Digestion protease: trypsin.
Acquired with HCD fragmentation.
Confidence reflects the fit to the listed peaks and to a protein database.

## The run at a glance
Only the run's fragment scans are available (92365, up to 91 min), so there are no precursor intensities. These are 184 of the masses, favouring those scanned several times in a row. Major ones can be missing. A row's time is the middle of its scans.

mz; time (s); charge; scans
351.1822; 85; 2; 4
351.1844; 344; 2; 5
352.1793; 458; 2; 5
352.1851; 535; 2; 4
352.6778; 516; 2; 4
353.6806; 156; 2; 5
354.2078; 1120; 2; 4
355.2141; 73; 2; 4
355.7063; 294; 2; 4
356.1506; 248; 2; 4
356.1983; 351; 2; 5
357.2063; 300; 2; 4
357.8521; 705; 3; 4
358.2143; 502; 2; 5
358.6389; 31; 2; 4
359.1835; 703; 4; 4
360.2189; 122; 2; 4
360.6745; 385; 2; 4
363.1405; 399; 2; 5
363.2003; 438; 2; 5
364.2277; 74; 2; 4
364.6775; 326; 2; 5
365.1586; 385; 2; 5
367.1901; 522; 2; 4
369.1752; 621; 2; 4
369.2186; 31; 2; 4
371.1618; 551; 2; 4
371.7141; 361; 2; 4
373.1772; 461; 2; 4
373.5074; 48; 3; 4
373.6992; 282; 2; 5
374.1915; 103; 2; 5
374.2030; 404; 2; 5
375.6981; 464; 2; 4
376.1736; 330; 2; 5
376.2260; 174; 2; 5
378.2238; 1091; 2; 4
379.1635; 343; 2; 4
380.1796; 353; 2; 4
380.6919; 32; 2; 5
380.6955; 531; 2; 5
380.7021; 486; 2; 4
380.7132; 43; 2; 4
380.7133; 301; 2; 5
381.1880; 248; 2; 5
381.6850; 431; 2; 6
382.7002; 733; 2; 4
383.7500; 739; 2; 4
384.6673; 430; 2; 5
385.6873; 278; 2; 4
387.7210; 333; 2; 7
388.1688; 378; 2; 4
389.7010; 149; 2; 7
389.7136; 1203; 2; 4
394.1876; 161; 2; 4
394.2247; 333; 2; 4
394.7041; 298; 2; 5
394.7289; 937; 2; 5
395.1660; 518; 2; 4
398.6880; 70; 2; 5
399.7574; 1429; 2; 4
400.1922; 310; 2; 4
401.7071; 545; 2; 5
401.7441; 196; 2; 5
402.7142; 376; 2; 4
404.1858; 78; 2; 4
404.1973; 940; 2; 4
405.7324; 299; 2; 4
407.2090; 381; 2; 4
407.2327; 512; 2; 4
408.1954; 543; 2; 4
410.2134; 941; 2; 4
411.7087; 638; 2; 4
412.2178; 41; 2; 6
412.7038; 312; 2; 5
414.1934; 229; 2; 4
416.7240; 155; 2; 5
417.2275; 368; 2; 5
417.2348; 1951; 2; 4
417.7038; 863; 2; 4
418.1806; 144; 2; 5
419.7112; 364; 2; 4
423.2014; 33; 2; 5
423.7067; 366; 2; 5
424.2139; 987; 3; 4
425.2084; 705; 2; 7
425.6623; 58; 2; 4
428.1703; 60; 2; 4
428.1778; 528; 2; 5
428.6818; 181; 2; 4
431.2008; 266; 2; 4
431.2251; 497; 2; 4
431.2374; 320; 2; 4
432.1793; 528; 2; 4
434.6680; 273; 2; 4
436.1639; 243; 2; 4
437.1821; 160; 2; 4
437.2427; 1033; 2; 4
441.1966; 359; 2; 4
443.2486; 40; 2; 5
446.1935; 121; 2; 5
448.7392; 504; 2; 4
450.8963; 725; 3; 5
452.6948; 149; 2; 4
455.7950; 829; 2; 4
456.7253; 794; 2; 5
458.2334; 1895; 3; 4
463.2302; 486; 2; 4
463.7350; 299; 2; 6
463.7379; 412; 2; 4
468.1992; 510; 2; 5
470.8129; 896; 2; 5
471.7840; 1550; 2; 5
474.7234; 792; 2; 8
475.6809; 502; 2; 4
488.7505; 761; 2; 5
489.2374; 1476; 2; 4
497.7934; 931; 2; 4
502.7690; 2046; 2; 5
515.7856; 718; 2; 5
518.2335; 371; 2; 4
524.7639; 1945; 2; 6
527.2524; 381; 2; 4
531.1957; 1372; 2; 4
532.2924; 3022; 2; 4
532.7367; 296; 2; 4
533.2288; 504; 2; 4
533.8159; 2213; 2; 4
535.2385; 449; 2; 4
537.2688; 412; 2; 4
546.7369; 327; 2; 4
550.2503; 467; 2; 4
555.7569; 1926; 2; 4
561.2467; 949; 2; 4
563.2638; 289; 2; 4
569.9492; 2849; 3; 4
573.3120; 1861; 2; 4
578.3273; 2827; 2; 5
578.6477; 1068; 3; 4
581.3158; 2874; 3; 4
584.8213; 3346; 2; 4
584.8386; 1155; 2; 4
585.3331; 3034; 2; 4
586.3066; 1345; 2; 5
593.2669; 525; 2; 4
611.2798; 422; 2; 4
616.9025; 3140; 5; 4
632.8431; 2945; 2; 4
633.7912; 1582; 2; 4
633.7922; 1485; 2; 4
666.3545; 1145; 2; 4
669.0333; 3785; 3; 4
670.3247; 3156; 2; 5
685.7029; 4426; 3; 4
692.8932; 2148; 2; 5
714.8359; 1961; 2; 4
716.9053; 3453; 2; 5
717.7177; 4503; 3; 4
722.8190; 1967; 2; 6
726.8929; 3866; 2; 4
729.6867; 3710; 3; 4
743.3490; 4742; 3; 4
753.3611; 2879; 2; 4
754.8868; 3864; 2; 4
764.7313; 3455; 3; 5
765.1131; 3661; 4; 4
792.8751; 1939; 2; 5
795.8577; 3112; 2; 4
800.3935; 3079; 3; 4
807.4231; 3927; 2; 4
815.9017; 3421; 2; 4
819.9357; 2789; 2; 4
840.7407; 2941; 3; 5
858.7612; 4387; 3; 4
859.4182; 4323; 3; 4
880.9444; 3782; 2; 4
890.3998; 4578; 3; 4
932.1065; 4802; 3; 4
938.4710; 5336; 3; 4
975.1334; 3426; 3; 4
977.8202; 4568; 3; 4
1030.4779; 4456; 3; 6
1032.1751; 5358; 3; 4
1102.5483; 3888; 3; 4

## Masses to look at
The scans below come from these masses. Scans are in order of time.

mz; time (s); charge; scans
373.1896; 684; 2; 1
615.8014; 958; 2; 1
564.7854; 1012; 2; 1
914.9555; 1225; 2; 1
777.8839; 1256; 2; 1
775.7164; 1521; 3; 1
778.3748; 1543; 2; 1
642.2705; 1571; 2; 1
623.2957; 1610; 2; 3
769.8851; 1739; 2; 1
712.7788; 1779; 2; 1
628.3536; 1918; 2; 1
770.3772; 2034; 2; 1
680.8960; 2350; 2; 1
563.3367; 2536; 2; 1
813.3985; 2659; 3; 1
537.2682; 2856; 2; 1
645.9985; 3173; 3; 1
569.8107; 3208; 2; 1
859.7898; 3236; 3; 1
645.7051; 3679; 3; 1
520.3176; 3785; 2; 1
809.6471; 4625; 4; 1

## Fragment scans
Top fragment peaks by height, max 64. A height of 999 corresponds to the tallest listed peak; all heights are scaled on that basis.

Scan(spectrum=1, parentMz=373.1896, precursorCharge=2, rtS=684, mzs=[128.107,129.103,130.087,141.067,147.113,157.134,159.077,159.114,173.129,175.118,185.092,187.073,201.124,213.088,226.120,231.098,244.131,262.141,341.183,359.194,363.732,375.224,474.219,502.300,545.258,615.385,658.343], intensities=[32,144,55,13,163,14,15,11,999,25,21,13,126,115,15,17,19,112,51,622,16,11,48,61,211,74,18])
Proposed peptide: SLADPDK
ID confidence: 0.99
Annotated peaks:
* 129.103 = y1-H2O
* 130.087 = y1-NH3
* 147.113 = y1
* 159.077 = internal-AD-CO
* 173.129 = a2
* 185.092 = internal-DP-CO
* 187.073 = internal-AD
* 201.124 = b2
* 213.088 = internal-DP
* 244.131 = y2-H2O
* 262.141 = y2
* 341.183 = y3-H2O
* 359.194 = y3
* 474.219 = y4
* 545.258 = y5
* 658.343 = y6

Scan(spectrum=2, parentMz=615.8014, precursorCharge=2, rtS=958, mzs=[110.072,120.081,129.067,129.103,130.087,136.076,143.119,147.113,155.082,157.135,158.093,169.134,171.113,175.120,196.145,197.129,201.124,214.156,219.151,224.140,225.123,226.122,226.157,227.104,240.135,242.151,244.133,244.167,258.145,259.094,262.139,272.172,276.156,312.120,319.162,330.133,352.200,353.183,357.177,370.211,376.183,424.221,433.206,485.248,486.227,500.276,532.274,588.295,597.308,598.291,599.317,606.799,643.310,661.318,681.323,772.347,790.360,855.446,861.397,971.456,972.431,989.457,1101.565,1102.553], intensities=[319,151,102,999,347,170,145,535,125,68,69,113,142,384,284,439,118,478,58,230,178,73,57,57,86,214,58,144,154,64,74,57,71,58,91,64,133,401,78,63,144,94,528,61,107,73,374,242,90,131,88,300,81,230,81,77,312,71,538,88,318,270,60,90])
Proposed peptide: QLQAEEVGGGDK
ID confidence: 0.99
Annotated peaks:
* 129.103 = y1-H2O
* 130.087 = y1-NH3
* 147.113 = y1
* 214.156 = a2
* 224.140 = b2-H2O
* 225.123 = b2-NH3
* 242.151 = b2
* 244.133 = y2-H2O
* 259.094 = internal-EE
* 262.139 = y2
* 312.120 = internal-AEE-H2O
* 319.162 = y3
* 330.133 = internal-AEE
* 352.200 = b3-H2O
* 353.183 = b3-NH3
* 370.211 = b3
* 376.183 = y4
* 424.221 = b4-NH3
* 433.206 = y5
* 486.227 = y10-H2O^2+
* 532.274 = y6
* 606.799 = parent-H2O^2+
* 643.310 = y7-H2O
* 661.318 = y7
* 681.323 = b6-H2O
* 772.347 = y8-H2O
* 790.360 = y8
* 861.397 = y9
* 972.431 = y10-NH3
* 989.457 = y10

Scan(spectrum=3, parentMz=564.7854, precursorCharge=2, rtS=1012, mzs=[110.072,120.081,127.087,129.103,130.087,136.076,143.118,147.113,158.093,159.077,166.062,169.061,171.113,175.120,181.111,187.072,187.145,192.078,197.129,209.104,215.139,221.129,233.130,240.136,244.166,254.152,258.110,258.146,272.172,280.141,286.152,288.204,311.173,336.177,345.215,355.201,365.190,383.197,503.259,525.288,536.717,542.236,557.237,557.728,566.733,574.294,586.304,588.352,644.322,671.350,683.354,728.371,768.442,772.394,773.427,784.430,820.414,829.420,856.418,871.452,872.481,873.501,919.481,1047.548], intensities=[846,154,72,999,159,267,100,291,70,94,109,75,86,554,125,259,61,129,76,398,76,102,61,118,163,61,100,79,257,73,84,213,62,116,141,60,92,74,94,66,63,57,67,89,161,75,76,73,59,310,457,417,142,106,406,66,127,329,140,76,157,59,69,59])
Proposed peptide: EGLTGPAAQER
ID confidence: 0.99
Annotated peaks:
* 158.093 = y1-NH3
* 159.077 = a2
* 169.061 = b2-H2O
* 175.120 = y1
* 187.072 = b2
* 240.136 = internal-PAA
* 286.152 = y2-H2O
* 336.177 = y6^2+
* 383.197 = b4-H2O
* 503.259 = y4
* 574.294 = y5
* 671.350 = y6
* 728.371 = y7
* 829.420 = y8

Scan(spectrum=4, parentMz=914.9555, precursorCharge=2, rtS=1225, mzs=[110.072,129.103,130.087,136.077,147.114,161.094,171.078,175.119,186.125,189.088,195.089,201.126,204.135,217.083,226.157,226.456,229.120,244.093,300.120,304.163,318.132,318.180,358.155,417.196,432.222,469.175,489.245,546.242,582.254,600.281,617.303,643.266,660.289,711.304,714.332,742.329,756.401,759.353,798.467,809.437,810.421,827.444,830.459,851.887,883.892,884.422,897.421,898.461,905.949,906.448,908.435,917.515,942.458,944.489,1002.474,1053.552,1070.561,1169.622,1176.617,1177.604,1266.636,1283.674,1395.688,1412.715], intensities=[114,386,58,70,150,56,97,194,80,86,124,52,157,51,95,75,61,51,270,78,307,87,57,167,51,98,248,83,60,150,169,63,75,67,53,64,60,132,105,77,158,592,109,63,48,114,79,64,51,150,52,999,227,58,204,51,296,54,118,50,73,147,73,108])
Proposed peptide: TSEVENVKDPIQGNNGK
ID confidence: 0.99
Annotated peaks:
* 129.103 = y1-H2O
* 130.087 = y1-NH3
* 147.114 = y1
* 161.094 = a2
* 171.078 = b2-H2O
* 186.125 = y2-H2O
* 189.088 = b2
* 201.126 = internal-EV-CO
* 204.135 = y2
* 217.083 = internal-SE
* 229.120 = internal-EV
* 244.093 = internal-EN
* 300.120 = b3-H2O
* 318.132 = b3
* 318.180 = y3
* 417.196 = b4
* 432.222 = y4
* 489.245 = y5
* 546.242 = b5
* 600.281 = y6-NH3
* 617.303 = y6
* 643.266 = b6-NH3
* 660.289 = b6
* 742.329 = b7-NH3
* 756.401 = y14^2+
* 759.353 = b7
* 810.421 = y8-NH3
* 827.444 = y8
* 905.949 = parent-H2O^2+
* 906.448 = parent-NH3^2+
* 942.458 = y9
* 1002.474 = b9
* 1053.552 = y10-NH3
* 1070.561 = y10
* 1169.622 = y11
* 1266.636 = y12-NH3
* 1283.674 = y12
* 1395.688 = y13-NH3
* 1412.715 = y13

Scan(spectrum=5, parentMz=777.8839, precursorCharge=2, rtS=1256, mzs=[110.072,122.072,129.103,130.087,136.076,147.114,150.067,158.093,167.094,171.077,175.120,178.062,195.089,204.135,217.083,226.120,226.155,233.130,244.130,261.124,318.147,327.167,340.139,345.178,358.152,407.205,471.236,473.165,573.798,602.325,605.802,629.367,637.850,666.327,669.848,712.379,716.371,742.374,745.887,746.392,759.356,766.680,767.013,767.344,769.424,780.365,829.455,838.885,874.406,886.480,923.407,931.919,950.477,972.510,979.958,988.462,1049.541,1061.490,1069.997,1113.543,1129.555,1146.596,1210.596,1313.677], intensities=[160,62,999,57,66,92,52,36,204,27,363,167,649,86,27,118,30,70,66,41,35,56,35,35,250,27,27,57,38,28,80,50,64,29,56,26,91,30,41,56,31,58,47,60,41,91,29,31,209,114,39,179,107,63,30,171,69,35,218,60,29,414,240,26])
Proposed peptide: TDKPYGINGSM(ox)SLR
ID confidence: 0.99
Annotated peaks:
* 136.076 = imm(Y)
* 158.093 = y1-NH3
* 175.120 = y1
* 217.083 = b2
* 327.167 = b3-H2O
* 345.178 = b3
* 573.798 = y11-CH4SO^2+
* 602.325 = y6-CH4SO
* 605.802 = y11^2+
* 637.850 = y12-CH4SO^2+
* 666.327 = y6
* 669.848 = y12^2+
* 716.371 = y7-CH4SO
* 745.887 = parent-CH4SO^2+
* 746.392 = parent-CH4SO^2+ iso1
* 780.365 = y7
* 829.455 = y8-CH4SO
* 886.480 = y9-CH4SO
* 950.477 = y9
* 1049.541 = y10-CH4SO
* 1113.543 = y10
* 1146.596 = y11-CH4SO
* 1210.596 = y11

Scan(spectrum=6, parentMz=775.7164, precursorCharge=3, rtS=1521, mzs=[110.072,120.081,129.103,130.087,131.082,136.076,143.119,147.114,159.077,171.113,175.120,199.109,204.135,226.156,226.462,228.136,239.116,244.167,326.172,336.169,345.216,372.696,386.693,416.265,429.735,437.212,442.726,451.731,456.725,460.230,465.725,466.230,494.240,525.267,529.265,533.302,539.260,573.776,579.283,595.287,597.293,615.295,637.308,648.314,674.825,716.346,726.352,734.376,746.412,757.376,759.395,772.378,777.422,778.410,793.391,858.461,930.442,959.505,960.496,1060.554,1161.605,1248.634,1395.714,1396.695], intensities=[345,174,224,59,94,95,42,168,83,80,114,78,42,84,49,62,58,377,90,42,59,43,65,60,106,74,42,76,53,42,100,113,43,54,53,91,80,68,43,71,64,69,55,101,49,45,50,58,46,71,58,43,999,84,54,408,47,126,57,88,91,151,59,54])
Proposed peptide: ASPTHTPTHFSTTTPLDSTTPK
ID confidence: 0.99
Annotated peaks:
* 110.072 = imm(H)
* 120.081 = imm(F)
* 129.103 = y1-H2O
* 130.087 = y1-NH3
* 131.082 = a2
* 147.114 = y1
* 159.077 = b2
* 171.113 = internal-PT-CO
* 199.109 = internal-PT
* 226.156 = y2-H2O
* 228.136 = a3
* 239.116 = internal-TH
* 244.167 = y2
* 326.172 = internal-PLD
* 336.169 = internal-PTH
* 345.216 = y3
* 372.696 = y7-NH3^2+
* 429.735 = y8^2+
* 456.725 = b9-H2O^2+
* 465.725 = b9^2+
* 466.230 = b9^2+ iso1
* 494.240 = b5
* 533.302 = y5
* 539.260 = b10^2+
* 573.776 = b11-H2O^2+
* 595.287 = b6
* 648.314 = y6
* 674.825 = b13-H2O^2+
* 793.391 = b8
* 858.461 = y8
* 930.442 = b9
* 959.505 = y9
* 1060.554 = y10
* 1161.605 = y11
* 1248.634 = y12
* 1395.714 = y13

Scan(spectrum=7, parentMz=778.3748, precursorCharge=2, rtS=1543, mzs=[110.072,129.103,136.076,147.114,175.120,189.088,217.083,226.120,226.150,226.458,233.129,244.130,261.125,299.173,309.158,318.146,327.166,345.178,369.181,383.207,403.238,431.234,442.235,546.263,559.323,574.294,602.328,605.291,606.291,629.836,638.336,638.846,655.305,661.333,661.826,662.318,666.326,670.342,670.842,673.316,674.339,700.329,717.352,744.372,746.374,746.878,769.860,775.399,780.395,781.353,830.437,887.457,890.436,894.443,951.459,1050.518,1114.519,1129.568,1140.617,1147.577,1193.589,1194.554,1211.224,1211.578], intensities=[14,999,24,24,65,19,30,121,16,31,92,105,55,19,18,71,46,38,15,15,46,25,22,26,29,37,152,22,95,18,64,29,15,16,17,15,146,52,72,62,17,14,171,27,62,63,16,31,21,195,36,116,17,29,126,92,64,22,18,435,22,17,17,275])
Against scan 5, the neutral mass is about 0.98 Da heavier. The peaks in common include that scan's b2, b3, y1 and y6. Moved by the same mass, divided by the ion's charge: scan 5's y7 to 781.353, y9 to 951.459, y10 to 1114.519, y11 to 1211.578, y11^2+ to 606.291.
Proposed peptide: TDKPYGIN(deam)GSM(ox)SLR
ID confidence: 0.99
Annotated peaks:
* 136.076 = imm(Y)
* 175.120 = y1
* 189.088 = a2
* 217.083 = b2
* 318.146 = internal-PYG
* 327.166 = b3-H2O
* 345.178 = b3
* 431.234 = internal-PYGI
* 442.235 = b4
* 574.294 = y11-CH4SO^2+
* 602.328 = y6-CH4SO
* 605.291 = b5
* 606.291 = y11^2+
* 638.336 = y12-CH4SO^2+
* 661.333 = y12-H2O^2+
* 661.826 = y12-NH3^2+
* 662.318 = b6
* 666.326 = y6
* 670.342 = y12^2+
* 670.842 = y12^2+ iso1
* 717.352 = y7-CH4SO
* 746.374 = parent-CH4SO^2+
* 746.878 = parent-CH4SO^2+ iso1
* 769.860 = parent-NH3^2+
* 775.399 = b7
* 781.353 = y7
* 830.437 = y8-CH4SO
* 887.457 = y9-CH4SO
* 890.436 = b8
* 894.443 = y8
* 951.459 = y9
* 1114.519 = y10
* 1147.577 = y11-CH4SO
* 1194.554 = y11-NH3
* 1211.578 = y11

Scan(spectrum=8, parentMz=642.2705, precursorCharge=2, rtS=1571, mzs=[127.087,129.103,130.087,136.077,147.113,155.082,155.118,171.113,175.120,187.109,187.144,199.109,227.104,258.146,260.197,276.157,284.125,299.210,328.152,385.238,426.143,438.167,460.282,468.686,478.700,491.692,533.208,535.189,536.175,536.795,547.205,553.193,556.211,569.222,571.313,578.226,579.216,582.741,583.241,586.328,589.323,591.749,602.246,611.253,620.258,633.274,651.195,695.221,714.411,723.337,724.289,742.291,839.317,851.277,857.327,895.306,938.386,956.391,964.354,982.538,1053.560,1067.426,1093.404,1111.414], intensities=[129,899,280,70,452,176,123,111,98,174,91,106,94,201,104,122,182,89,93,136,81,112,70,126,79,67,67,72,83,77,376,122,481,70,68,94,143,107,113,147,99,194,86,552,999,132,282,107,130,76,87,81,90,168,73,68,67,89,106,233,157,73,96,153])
Proposed peptide: TPEVDDEALEK with a calcium ion in place of two protons (+37.947 Da); the site is not settled
ID confidence: 0.90
Annotated peaks:
* 129.103 = y1-H2O
* 130.087 = y1-NH3
* 147.113 = y1
* 171.113 = a2
* 199.109 = b2
* 258.146 = y2-H2O
* 276.157 = y2
* 328.152 = b3
* 460.282 = y4
* 478.700 = y8^2+
* 571.313 = y5-H2O
* 582.741 = y10-H2O^2+
* 583.241 = y10-NH3^2+
* 589.323 = y5
* 591.749 = y10^2+
* 633.274 = parent-H2O^2+
* 695.221 = b6
* 724.289 = y6-H2O
* 742.291 = y6
* 839.317 = y7-H2O
* 857.327 = y7
* 895.306 = b8
* 938.386 = y8-H2O
* 956.391 = y8
* 1067.426 = y9-H2O

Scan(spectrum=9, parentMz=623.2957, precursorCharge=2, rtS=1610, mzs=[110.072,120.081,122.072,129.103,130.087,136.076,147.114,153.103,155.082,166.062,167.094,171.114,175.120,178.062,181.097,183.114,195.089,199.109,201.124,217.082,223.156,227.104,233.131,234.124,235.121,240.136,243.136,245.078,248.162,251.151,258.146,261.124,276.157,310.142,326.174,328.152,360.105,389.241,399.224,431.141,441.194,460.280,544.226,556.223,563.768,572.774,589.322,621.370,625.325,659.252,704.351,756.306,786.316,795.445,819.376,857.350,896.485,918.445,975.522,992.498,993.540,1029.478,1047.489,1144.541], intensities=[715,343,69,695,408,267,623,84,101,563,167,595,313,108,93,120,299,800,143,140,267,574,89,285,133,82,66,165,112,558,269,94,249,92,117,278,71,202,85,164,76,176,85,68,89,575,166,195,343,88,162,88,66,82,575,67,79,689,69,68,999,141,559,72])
Relative to scan 8, this peptide measures about 37.95 Da lighter. The peaks in common include scan 8's b2, b3, y1, y2, y4 and y5. Shifted by that mass, divided by the ion's charge: scan 8's b8 to 857.350, y6 to 704.351, y7 to 819.376, y8 to 918.445, y10^2+ to 572.774.
Proposed peptide: TPEVDDEALEK
ID confidence: 0.99
Annotated peaks:
* 129.103 = y1-H2O
* 130.087 = y1-NH3
* 147.114 = y1
* 171.114 = a2
* 181.097 = b2-H2O
* 199.109 = b2
* 217.082 = internal-DE-CO
* 227.104 = internal-PE
* 243.136 = internal-LE
* 245.078 = internal-DE
* 258.146 = y2-H2O
* 276.157 = y2
* 310.142 = b3-H2O
* 326.174 = internal-PEV
* 328.152 = b3
* 360.105 = internal-DDE
* 389.241 = y3
* 431.141 = internal-DDEA
* 460.280 = y4
* 556.223 = internal-PEVDD
* 563.768 = y10-H2O^2+
* 572.774 = y10^2+
* 589.322 = y5
* 704.351 = y6
* 786.316 = b7
* 819.376 = y7
* 857.350 = b8
* 918.445 = y8
* 1029.478 = y9-H2O
* 1047.489 = y9
* 1144.541 = y10

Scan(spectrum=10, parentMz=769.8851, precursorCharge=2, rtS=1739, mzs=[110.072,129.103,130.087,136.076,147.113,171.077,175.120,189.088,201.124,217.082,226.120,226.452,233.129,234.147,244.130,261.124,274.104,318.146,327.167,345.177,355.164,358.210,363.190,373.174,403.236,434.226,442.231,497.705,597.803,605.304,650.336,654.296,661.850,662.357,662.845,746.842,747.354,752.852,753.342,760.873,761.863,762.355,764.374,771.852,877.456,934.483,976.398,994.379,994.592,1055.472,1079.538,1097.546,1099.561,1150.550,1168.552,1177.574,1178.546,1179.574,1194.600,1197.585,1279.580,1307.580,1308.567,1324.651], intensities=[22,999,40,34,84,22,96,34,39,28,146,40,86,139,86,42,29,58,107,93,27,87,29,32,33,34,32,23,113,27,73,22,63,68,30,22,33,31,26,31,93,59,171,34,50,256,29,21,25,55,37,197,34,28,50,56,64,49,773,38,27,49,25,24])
Against scan 5, the neutral mass is about 16.00 Da lighter. Recurring here: that scan's b2, b3 and y1. Shifted by that mass: that scan's y6 to 650.336, y7 to 764.374, y9 to 934.483, y10 to 1097.546, y11 to 1194.600.
Proposed peptide: TDKPYGINGSMSLR
ID confidence: 0.85
Close rivals: TDKPYGINGSM(ox)ALR (0.10)
Another sequence also explains some of the peaks.
Annotated peaks, assuming the first:
* 136.076 = imm(Y)
* 175.120 = y1
* 189.088 = a2
* 201.124 = internal-SL
* 217.082 = b2
* 233.129 = internal-PY-CO
* 244.130 = internal-DK
* 261.124 = internal-PY
* 318.146 = internal-PYG
* 327.167 = b3-H2O
* 345.177 = b3
* 358.210 = y3-NH3
* 442.231 = b4
* 597.803 = y11^2+
* 650.336 = y6
* 661.850 = y12^2+
* 662.357 = y12^2+ iso1
* 747.354 = y7-NH3
* 764.374 = y7
* 877.456 = y8
* 934.483 = y9
* 1079.538 = y10-H2O
* 1097.546 = y10
* 1177.574 = y11-NH3
* 1194.600 = y11

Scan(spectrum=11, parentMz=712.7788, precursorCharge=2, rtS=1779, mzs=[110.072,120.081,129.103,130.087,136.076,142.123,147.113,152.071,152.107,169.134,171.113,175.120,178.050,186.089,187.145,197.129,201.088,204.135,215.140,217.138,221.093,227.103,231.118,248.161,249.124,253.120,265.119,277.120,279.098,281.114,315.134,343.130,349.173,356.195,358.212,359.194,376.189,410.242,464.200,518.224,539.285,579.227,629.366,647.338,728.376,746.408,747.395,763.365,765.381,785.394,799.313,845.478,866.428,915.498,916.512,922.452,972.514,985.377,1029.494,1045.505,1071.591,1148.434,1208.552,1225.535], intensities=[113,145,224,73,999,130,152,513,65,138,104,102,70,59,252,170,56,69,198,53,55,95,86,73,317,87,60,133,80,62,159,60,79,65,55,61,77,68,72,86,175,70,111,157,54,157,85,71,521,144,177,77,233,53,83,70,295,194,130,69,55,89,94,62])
Proposed peptide: EFYGEGYDDSDK
ID confidence: 0.99
Annotated peaks:
* 120.081 = imm(F)
* 129.103 = y1-H2O
* 130.087 = y1-NH3
* 136.076 = imm(Y)
* 147.113 = y1
* 249.124 = a2
* 277.120 = b2
* 349.173 = y3
* 464.200 = y4
* 579.227 = y5
* 799.313 = y7
* 985.377 = y9
* 1148.434 = y10

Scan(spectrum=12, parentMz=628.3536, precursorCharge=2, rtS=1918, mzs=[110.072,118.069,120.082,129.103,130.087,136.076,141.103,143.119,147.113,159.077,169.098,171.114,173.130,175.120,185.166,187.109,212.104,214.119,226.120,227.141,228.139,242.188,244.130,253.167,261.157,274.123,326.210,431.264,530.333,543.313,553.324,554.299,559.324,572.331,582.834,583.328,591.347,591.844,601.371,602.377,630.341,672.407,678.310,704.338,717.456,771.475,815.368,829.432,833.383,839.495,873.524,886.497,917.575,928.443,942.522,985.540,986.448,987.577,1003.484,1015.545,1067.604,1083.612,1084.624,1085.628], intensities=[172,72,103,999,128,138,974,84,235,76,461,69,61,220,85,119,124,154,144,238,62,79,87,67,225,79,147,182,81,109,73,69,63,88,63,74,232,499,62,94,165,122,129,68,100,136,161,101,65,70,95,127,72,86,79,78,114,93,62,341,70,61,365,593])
Proposed peptide: VNVLFEHIQR picked at isotope +1
ID confidence: 0.65
Close rivals: GTLPDVVDPTIK picked at isotope +1 (0.05)
Another sequence also explains some of the peaks.
Annotated peaks, assuming the first:
* 110.072 = imm(H)
* 120.082 = imm(F)
* 175.120 = y1
* 214.119 = b2
* 553.324 = y4
* 829.432 = y6
* 942.522 = y7

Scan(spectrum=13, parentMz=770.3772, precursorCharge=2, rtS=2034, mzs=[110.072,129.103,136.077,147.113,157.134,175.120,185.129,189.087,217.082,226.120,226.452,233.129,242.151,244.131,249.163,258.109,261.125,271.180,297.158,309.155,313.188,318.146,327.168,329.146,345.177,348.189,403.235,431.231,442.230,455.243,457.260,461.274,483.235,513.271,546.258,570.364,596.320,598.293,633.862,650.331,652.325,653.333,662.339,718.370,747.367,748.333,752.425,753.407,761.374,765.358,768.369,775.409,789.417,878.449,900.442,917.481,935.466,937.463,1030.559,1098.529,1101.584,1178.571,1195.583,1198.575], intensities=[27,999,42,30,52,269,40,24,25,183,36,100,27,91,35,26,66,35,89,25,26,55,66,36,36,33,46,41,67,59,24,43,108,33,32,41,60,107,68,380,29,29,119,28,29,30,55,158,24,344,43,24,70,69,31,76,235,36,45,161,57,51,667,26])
Relative to scan 10, the neutral mass is about 0.98 Da heavier. Recurring here: scan 10's b2, b3, b4, y1 and y6. Moved by the same mass: that scan's y7 to 765.358, y8 to 878.449, y9 to 935.466, y10 to 1098.529, y11 to 1195.583.
Proposed peptide: TDKPYGIN(deam)GSMSLR
ID confidence: 0.99
Annotated peaks:
* 136.077 = imm(Y)
* 175.120 = y1
* 189.087 = a2
* 217.082 = b2
* 233.129 = internal-PY-CO
* 244.131 = internal-DK
* 261.125 = internal-PY
* 271.180 = y2-NH3
* 318.146 = internal-PYG
* 327.168 = b3-H2O
* 345.177 = b3
* 431.231 = internal-PYGI
* 442.230 = b4
* 546.258 = internal-PYGIN(deam)
* 598.293 = y11^2+
* 650.331 = y6
* 653.333 = y12-H2O^2+
* 662.339 = y12^2+
* 748.333 = y7-NH3
* 761.374 = parent-H2O^2+
* 765.358 = y7
* 775.409 = b7
* 878.449 = y8
* 935.466 = y9
* 1098.529 = y10
* 1195.583 = y11

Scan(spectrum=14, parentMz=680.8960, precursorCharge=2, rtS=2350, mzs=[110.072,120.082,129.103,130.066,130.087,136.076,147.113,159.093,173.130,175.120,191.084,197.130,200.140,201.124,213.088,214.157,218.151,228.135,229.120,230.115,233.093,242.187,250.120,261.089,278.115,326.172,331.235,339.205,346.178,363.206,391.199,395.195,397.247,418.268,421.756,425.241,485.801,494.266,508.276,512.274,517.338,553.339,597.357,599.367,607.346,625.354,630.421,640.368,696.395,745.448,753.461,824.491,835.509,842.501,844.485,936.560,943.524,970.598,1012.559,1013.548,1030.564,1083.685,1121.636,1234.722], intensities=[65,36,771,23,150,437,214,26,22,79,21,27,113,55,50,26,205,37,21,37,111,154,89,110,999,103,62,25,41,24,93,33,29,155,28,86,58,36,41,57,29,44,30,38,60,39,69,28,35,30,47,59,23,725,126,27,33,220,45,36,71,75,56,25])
Proposed peptide: YNIKPDLVSLAK
ID confidence: 0.95
Annotated peaks:
* 129.103 = y1-H2O
* 130.087 = y1-NH3
* 136.076 = imm(Y)
* 147.113 = y1
* 200.140 = y2-H2O
* 201.124 = y2-NH3
* 213.088 = internal-PD
* 218.151 = y2
* 228.135 = internal-NI
* 229.120 = internal-DL
* 242.187 = internal-IK
* 250.120 = a2
* 261.089 = b2-NH3
* 278.115 = b2
* 326.172 = internal-PDL
* 331.235 = y3
* 363.206 = a3
* 391.199 = b3
* 418.268 = y4
* 421.756 = y8^2+
* 425.241 = internal-PDLV
* 485.801 = y9^2+
* 512.274 = internal-PDLVS
* 517.338 = y5
* 599.367 = y11^2+
* 625.354 = internal-PDLVSL
* 630.421 = y6
* 745.448 = y7
* 824.491 = y8-H2O
* 842.501 = y8
* 943.524 = b8
* 970.598 = y9
* 1012.559 = b9-H2O
* 1030.564 = b9
* 1083.685 = y10

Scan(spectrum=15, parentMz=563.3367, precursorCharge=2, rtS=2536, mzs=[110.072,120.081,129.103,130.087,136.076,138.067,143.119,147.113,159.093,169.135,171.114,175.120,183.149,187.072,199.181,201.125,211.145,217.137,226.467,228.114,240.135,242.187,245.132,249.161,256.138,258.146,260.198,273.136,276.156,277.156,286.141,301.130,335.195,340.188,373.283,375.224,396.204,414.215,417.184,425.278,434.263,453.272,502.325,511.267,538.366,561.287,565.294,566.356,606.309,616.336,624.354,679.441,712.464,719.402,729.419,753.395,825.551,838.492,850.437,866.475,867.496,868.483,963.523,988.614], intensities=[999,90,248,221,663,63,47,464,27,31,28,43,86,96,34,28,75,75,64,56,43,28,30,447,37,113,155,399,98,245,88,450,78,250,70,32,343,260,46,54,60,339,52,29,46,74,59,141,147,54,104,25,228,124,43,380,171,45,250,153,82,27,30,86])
Proposed peptide: HYLPIEIIK
ID confidence: 0.99
Annotated peaks:
* 110.072 = imm(H)
* 129.103 = y1-H2O
* 130.087 = y1-NH3
* 136.076 = imm(Y)
* 147.113 = y1
* 183.149 = internal-LP-CO
* 211.145 = internal-LP
* 242.187 = y2-H2O
* 256.138 = b4^2+
* 260.198 = y2
* 273.136 = a2
* 301.130 = b2
* 340.188 = internal-PIE
* 373.283 = y3
* 396.204 = b3-H2O
* 414.215 = b3
* 453.272 = internal-LPIE
* 502.325 = y4
* 511.267 = b4
* 566.356 = internal-PIEII
* 624.354 = b5
* 712.464 = y6
* 753.395 = b6
* 825.551 = y7
* 866.475 = b7
* 988.614 = y8
Likely also present: YLMLGDVSTK (2+), giving b2 277.156, y3 335.195, y4 434.263, y6 606.309, y8 850.437, y9 963.523

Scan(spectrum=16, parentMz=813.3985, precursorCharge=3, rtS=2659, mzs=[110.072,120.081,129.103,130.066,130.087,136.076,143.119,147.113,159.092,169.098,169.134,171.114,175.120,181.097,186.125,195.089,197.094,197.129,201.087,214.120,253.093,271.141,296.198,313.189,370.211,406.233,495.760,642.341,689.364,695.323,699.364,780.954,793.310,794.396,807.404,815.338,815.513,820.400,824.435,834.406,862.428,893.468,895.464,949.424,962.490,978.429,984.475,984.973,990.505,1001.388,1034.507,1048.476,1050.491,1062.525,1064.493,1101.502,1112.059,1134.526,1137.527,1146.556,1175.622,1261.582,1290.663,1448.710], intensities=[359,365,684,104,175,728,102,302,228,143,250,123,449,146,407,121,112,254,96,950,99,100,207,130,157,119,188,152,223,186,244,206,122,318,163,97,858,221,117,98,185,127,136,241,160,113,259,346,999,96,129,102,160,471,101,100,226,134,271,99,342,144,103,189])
Proposed peptide: RMPSAVGYQPTLSTEMGSLQER
ID confidence: 0.90
Annotated peaks:
* 136.076 = imm(Y)
* 175.120 = y1
* 642.341 = b6
* 689.364 = y6
* 699.364 = b7
* 807.404 = parent-H2O^3+
* 820.400 = y7
* 862.428 = b8
* 1050.491 = y9
* 1137.527 = y10
* 1448.710 = y13

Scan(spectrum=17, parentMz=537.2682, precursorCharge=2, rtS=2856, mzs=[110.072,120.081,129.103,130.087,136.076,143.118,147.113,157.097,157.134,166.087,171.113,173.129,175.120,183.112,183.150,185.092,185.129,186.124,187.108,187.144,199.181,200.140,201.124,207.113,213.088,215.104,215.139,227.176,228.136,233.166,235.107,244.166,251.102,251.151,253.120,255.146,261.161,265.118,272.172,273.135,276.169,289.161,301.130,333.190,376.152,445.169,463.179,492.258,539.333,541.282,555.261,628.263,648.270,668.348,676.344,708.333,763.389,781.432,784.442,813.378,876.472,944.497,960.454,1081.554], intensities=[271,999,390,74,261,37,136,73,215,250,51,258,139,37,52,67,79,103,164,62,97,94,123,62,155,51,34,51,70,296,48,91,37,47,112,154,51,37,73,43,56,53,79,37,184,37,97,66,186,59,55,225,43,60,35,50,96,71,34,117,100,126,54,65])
Proposed peptide: LFGKPDYSF
ID confidence: 0.99
Annotated peaks:
* 120.081 = imm(F)
* 136.076 = imm(Y)
* 166.087 = y1
* 233.166 = a2
* 235.107 = y2-H2O
* 253.120 = y2
* 261.161 = b2
* 272.172 = b5^2+
* 376.152 = internal-PDY
* 628.263 = y5
* 813.378 = y7
* 960.454 = y8

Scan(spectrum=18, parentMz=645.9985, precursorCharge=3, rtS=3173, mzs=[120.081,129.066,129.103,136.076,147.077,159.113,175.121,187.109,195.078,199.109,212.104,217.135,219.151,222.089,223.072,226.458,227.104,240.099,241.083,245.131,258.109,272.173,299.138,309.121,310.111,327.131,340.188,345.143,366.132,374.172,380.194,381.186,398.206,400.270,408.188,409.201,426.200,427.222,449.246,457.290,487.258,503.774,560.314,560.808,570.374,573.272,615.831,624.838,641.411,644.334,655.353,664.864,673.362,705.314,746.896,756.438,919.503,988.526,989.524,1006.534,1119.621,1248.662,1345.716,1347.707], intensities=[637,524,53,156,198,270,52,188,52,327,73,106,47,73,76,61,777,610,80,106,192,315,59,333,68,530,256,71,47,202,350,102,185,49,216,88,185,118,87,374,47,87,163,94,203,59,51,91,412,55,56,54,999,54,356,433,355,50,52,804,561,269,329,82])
Proposed peptide: EQSVFPELSYDALGKPR
ID confidence: 0.99
Annotated peaks:
* 120.081 = imm(F)
* 136.076 = imm(Y)
* 159.113 = internal-SV-CO
* 175.121 = y1
* 187.109 = internal-SV
* 199.109 = internal-PE-CO
* 217.135 = internal-FP-CO
* 227.104 = internal-PE
* 240.099 = b2-H2O
* 241.083 = b2-NH3
* 245.131 = internal-FP
* 258.109 = b2
* 272.173 = y2
* 327.131 = b3-H2O
* 340.188 = internal-PEL
* 345.143 = b3
* 366.132 = internal-SYD
* 374.172 = internal-FPE
* 400.270 = y3
* 426.200 = b4-H2O
* 427.222 = internal-PELS
* 457.290 = y4
* 487.258 = internal-FPEL
* 503.774 = y9^2+
* 560.314 = y10^2+
* 570.374 = y5
* 573.272 = b5-H2O
* 615.831 = y11-H2O^2+
* 624.838 = y11^2+
* 641.411 = y6
* 673.362 = y12^2+
* 705.314 = internal-PELSYD
* 746.896 = y13^2+
* 756.438 = y7
* 919.503 = y8
* 988.526 = y9-H2O
* 989.524 = y9-H2O iso1
* 1006.534 = y9
* 1119.621 = y10
* 1248.662 = y11
* 1345.716 = y12

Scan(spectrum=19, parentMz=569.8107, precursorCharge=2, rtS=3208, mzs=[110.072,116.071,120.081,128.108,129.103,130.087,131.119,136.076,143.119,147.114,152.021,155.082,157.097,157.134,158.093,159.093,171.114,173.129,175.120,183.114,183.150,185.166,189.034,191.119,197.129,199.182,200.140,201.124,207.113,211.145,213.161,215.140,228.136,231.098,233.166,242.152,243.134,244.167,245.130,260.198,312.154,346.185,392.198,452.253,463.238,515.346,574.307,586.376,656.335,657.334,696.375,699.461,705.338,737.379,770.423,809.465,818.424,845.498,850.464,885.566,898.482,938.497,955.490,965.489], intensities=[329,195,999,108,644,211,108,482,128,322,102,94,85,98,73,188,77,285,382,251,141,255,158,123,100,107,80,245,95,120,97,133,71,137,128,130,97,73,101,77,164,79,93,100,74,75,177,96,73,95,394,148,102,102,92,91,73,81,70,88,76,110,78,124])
Proposed peptide: VTELPFFASK
ID confidence: 0.99
Annotated peaks:
* 120.081 = imm(F)
* 129.103 = y1-H2O
* 130.087 = y1-NH3
* 147.114 = y1
* 173.129 = a2
* 183.114 = b2-H2O
* 201.124 = b2
* 312.154 = b3-H2O
* 392.198 = internal-PFF
* 452.253 = y4
* 463.238 = internal-PFFA
* 696.375 = y6
* 809.465 = y7
* 938.497 = y8

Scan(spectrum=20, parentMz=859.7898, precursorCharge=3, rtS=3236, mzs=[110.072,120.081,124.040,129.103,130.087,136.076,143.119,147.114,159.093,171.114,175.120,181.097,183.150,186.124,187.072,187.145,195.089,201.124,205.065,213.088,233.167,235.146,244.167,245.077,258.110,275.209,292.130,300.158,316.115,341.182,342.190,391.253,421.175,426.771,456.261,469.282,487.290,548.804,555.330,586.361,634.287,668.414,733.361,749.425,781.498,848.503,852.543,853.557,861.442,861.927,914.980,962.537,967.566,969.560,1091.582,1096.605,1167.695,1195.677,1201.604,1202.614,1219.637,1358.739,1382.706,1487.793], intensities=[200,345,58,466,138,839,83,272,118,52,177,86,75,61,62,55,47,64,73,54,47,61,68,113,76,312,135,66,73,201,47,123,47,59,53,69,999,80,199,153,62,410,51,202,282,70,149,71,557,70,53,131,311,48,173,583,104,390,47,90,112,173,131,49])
Proposed peptide: REGLVLLADEVYQENVYVPDKK
ID confidence: 0.99
Annotated peaks:
* 129.103 = y1-H2O
* 130.087 = y1-NH3
* 136.076 = imm(Y)
* 143.119 = internal-GL-CO
* 147.114 = y1
* 171.114 = internal-GL
* 187.072 = internal-EG
* 213.088 = internal-PD
* 235.146 = y4-H2O^2+
* 245.077 = internal-DE
* 258.110 = internal-QE
* 275.209 = y2
* 292.130 = internal-YQ
* 300.158 = internal-EGL
* 316.115 = internal-ADE
* 341.182 = internal-PDK
* 391.253 = b7^2+
* 421.175 = internal-YQE
* 426.771 = b8^2+
* 456.261 = b4
* 469.282 = y4-H2O
* 487.290 = y4
* 548.804 = b10^2+
* 555.330 = b5
* 586.361 = y5
* 668.414 = b6
* 749.425 = y6
* 781.498 = b7
* 848.503 = y7
* 852.543 = b8
* 914.980 = b16^2+
* 962.537 = y8
* 967.566 = b9
* 1091.582 = y9
* 1096.605 = b10
* 1195.677 = b11
* 1202.614 = y10-NH3
* 1219.637 = y10
* 1358.739 = b12
* 1382.706 = y11

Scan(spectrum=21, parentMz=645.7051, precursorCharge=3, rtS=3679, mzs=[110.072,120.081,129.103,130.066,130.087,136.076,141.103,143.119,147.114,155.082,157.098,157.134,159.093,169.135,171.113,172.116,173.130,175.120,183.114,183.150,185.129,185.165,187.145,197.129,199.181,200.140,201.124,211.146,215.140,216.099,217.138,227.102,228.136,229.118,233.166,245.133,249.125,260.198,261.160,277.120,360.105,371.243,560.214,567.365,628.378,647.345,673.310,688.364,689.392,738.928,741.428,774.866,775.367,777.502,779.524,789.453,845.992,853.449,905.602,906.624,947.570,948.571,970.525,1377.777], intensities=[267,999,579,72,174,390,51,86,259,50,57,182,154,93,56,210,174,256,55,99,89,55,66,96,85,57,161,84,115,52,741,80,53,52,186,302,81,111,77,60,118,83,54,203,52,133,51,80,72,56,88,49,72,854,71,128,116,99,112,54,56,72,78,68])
Proposed peptide: MLLTVDEDLKPLPVPVR
ID confidence: 0.99
Annotated peaks:
* 175.120 = y1
* 217.138 = a2
* 245.133 = b2
* 360.105 = internal-DED
* 371.243 = y3
* 567.365 = y5
* 689.392 = y12^2+
* 738.928 = y13^2+
* 777.502 = y7
* 789.453 = y14^2+
* 845.992 = y15^2+
* 905.602 = y8
* 1377.777 = y12

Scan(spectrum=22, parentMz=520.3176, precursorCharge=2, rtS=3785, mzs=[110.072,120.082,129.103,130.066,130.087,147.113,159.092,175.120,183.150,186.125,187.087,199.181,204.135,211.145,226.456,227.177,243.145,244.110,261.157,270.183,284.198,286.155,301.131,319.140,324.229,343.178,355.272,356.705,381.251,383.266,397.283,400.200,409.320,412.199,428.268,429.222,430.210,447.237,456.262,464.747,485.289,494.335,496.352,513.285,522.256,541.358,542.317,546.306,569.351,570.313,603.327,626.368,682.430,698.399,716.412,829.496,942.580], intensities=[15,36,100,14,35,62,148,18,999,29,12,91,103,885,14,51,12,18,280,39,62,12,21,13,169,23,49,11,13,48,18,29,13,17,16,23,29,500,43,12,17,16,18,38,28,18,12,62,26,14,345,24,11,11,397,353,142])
Proposed peptide: PLILGVWGGK
ID confidence: 0.99
Annotated peaks:
* 129.103 = y1-H2O
* 130.087 = y1-NH3
* 147.113 = y1
* 159.092 = imm(W)
* 183.150 = a2
* 186.125 = y2-H2O
* 199.181 = internal-LI-CO
* 204.135 = y2
* 211.145 = b2
* 227.177 = internal-LI
* 243.145 = y3-H2O
* 244.110 = internal-WG
* 261.157 = y3
* 270.183 = internal-LGV
* 284.198 = internal-ILG
* 286.155 = internal-VW
* 301.131 = internal-WGG
* 324.229 = b3
* 343.178 = internal-GVW
* 383.266 = internal-ILGV
* 397.283 = internal-LILG
* 400.200 = internal-GVWG
* 430.210 = y4-NH3
* 447.237 = y4
* 456.262 = internal-LGVW
* 494.335 = b5
* 546.306 = y5
* 603.327 = y6
* 716.412 = y7
* 829.496 = y8
* 942.580 = y9

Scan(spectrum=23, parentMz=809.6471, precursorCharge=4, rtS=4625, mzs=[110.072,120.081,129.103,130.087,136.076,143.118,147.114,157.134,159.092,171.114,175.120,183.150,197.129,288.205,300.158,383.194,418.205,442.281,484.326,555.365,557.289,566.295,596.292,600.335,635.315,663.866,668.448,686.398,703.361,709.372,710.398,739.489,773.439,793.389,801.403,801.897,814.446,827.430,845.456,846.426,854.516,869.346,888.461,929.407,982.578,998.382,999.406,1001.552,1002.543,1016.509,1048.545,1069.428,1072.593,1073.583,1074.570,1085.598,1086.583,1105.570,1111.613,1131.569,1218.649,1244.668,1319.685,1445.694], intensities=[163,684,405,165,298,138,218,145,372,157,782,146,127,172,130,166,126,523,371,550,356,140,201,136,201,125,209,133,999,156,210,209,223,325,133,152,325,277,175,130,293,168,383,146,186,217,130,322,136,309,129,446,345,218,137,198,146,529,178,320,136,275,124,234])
Proposed peptide: no reliable match

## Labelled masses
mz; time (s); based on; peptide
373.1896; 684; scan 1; SLADPDK
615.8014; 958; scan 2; QLQAEEVGGGDK
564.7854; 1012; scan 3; EGLTGPAAQER
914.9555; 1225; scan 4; TSEVENVKDPIQGNNGK
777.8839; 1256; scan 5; TDKPYGINGSM(ox)SLR
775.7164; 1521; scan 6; ASPTHTPTHFSTTTPLDSTTPK
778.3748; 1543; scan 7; TDKPYGIN(deam)GSM(ox)SLR
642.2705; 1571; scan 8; TPEVDDEALEK + a calcium ion in place of two protons (+37.947 Da) (site open)
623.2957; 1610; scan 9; TPEVDDEALEK
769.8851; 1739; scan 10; TDKPYGINGSMSLR
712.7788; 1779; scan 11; EFYGEGYDDSDK
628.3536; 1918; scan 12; VNVLFEHIQR picked at isotope +1 (uncertain)
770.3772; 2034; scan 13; TDKPYGIN(deam)GSMSLR
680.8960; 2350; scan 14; YNIKPDLVSLAK
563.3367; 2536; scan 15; HYLPIEIIK
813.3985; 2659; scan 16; RMPSAVGYQPTLSTEMGSLQER
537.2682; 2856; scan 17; LFGKPDYSF
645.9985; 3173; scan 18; EQSVFPELSYDALGKPR
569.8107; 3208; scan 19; VTELPFFASK
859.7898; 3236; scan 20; REGLVLLADEVYQENVYVPDKK
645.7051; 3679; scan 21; MLLTVDEDLKPLPVPVR
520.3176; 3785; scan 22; PLILGVWGGK
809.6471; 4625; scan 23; unassigned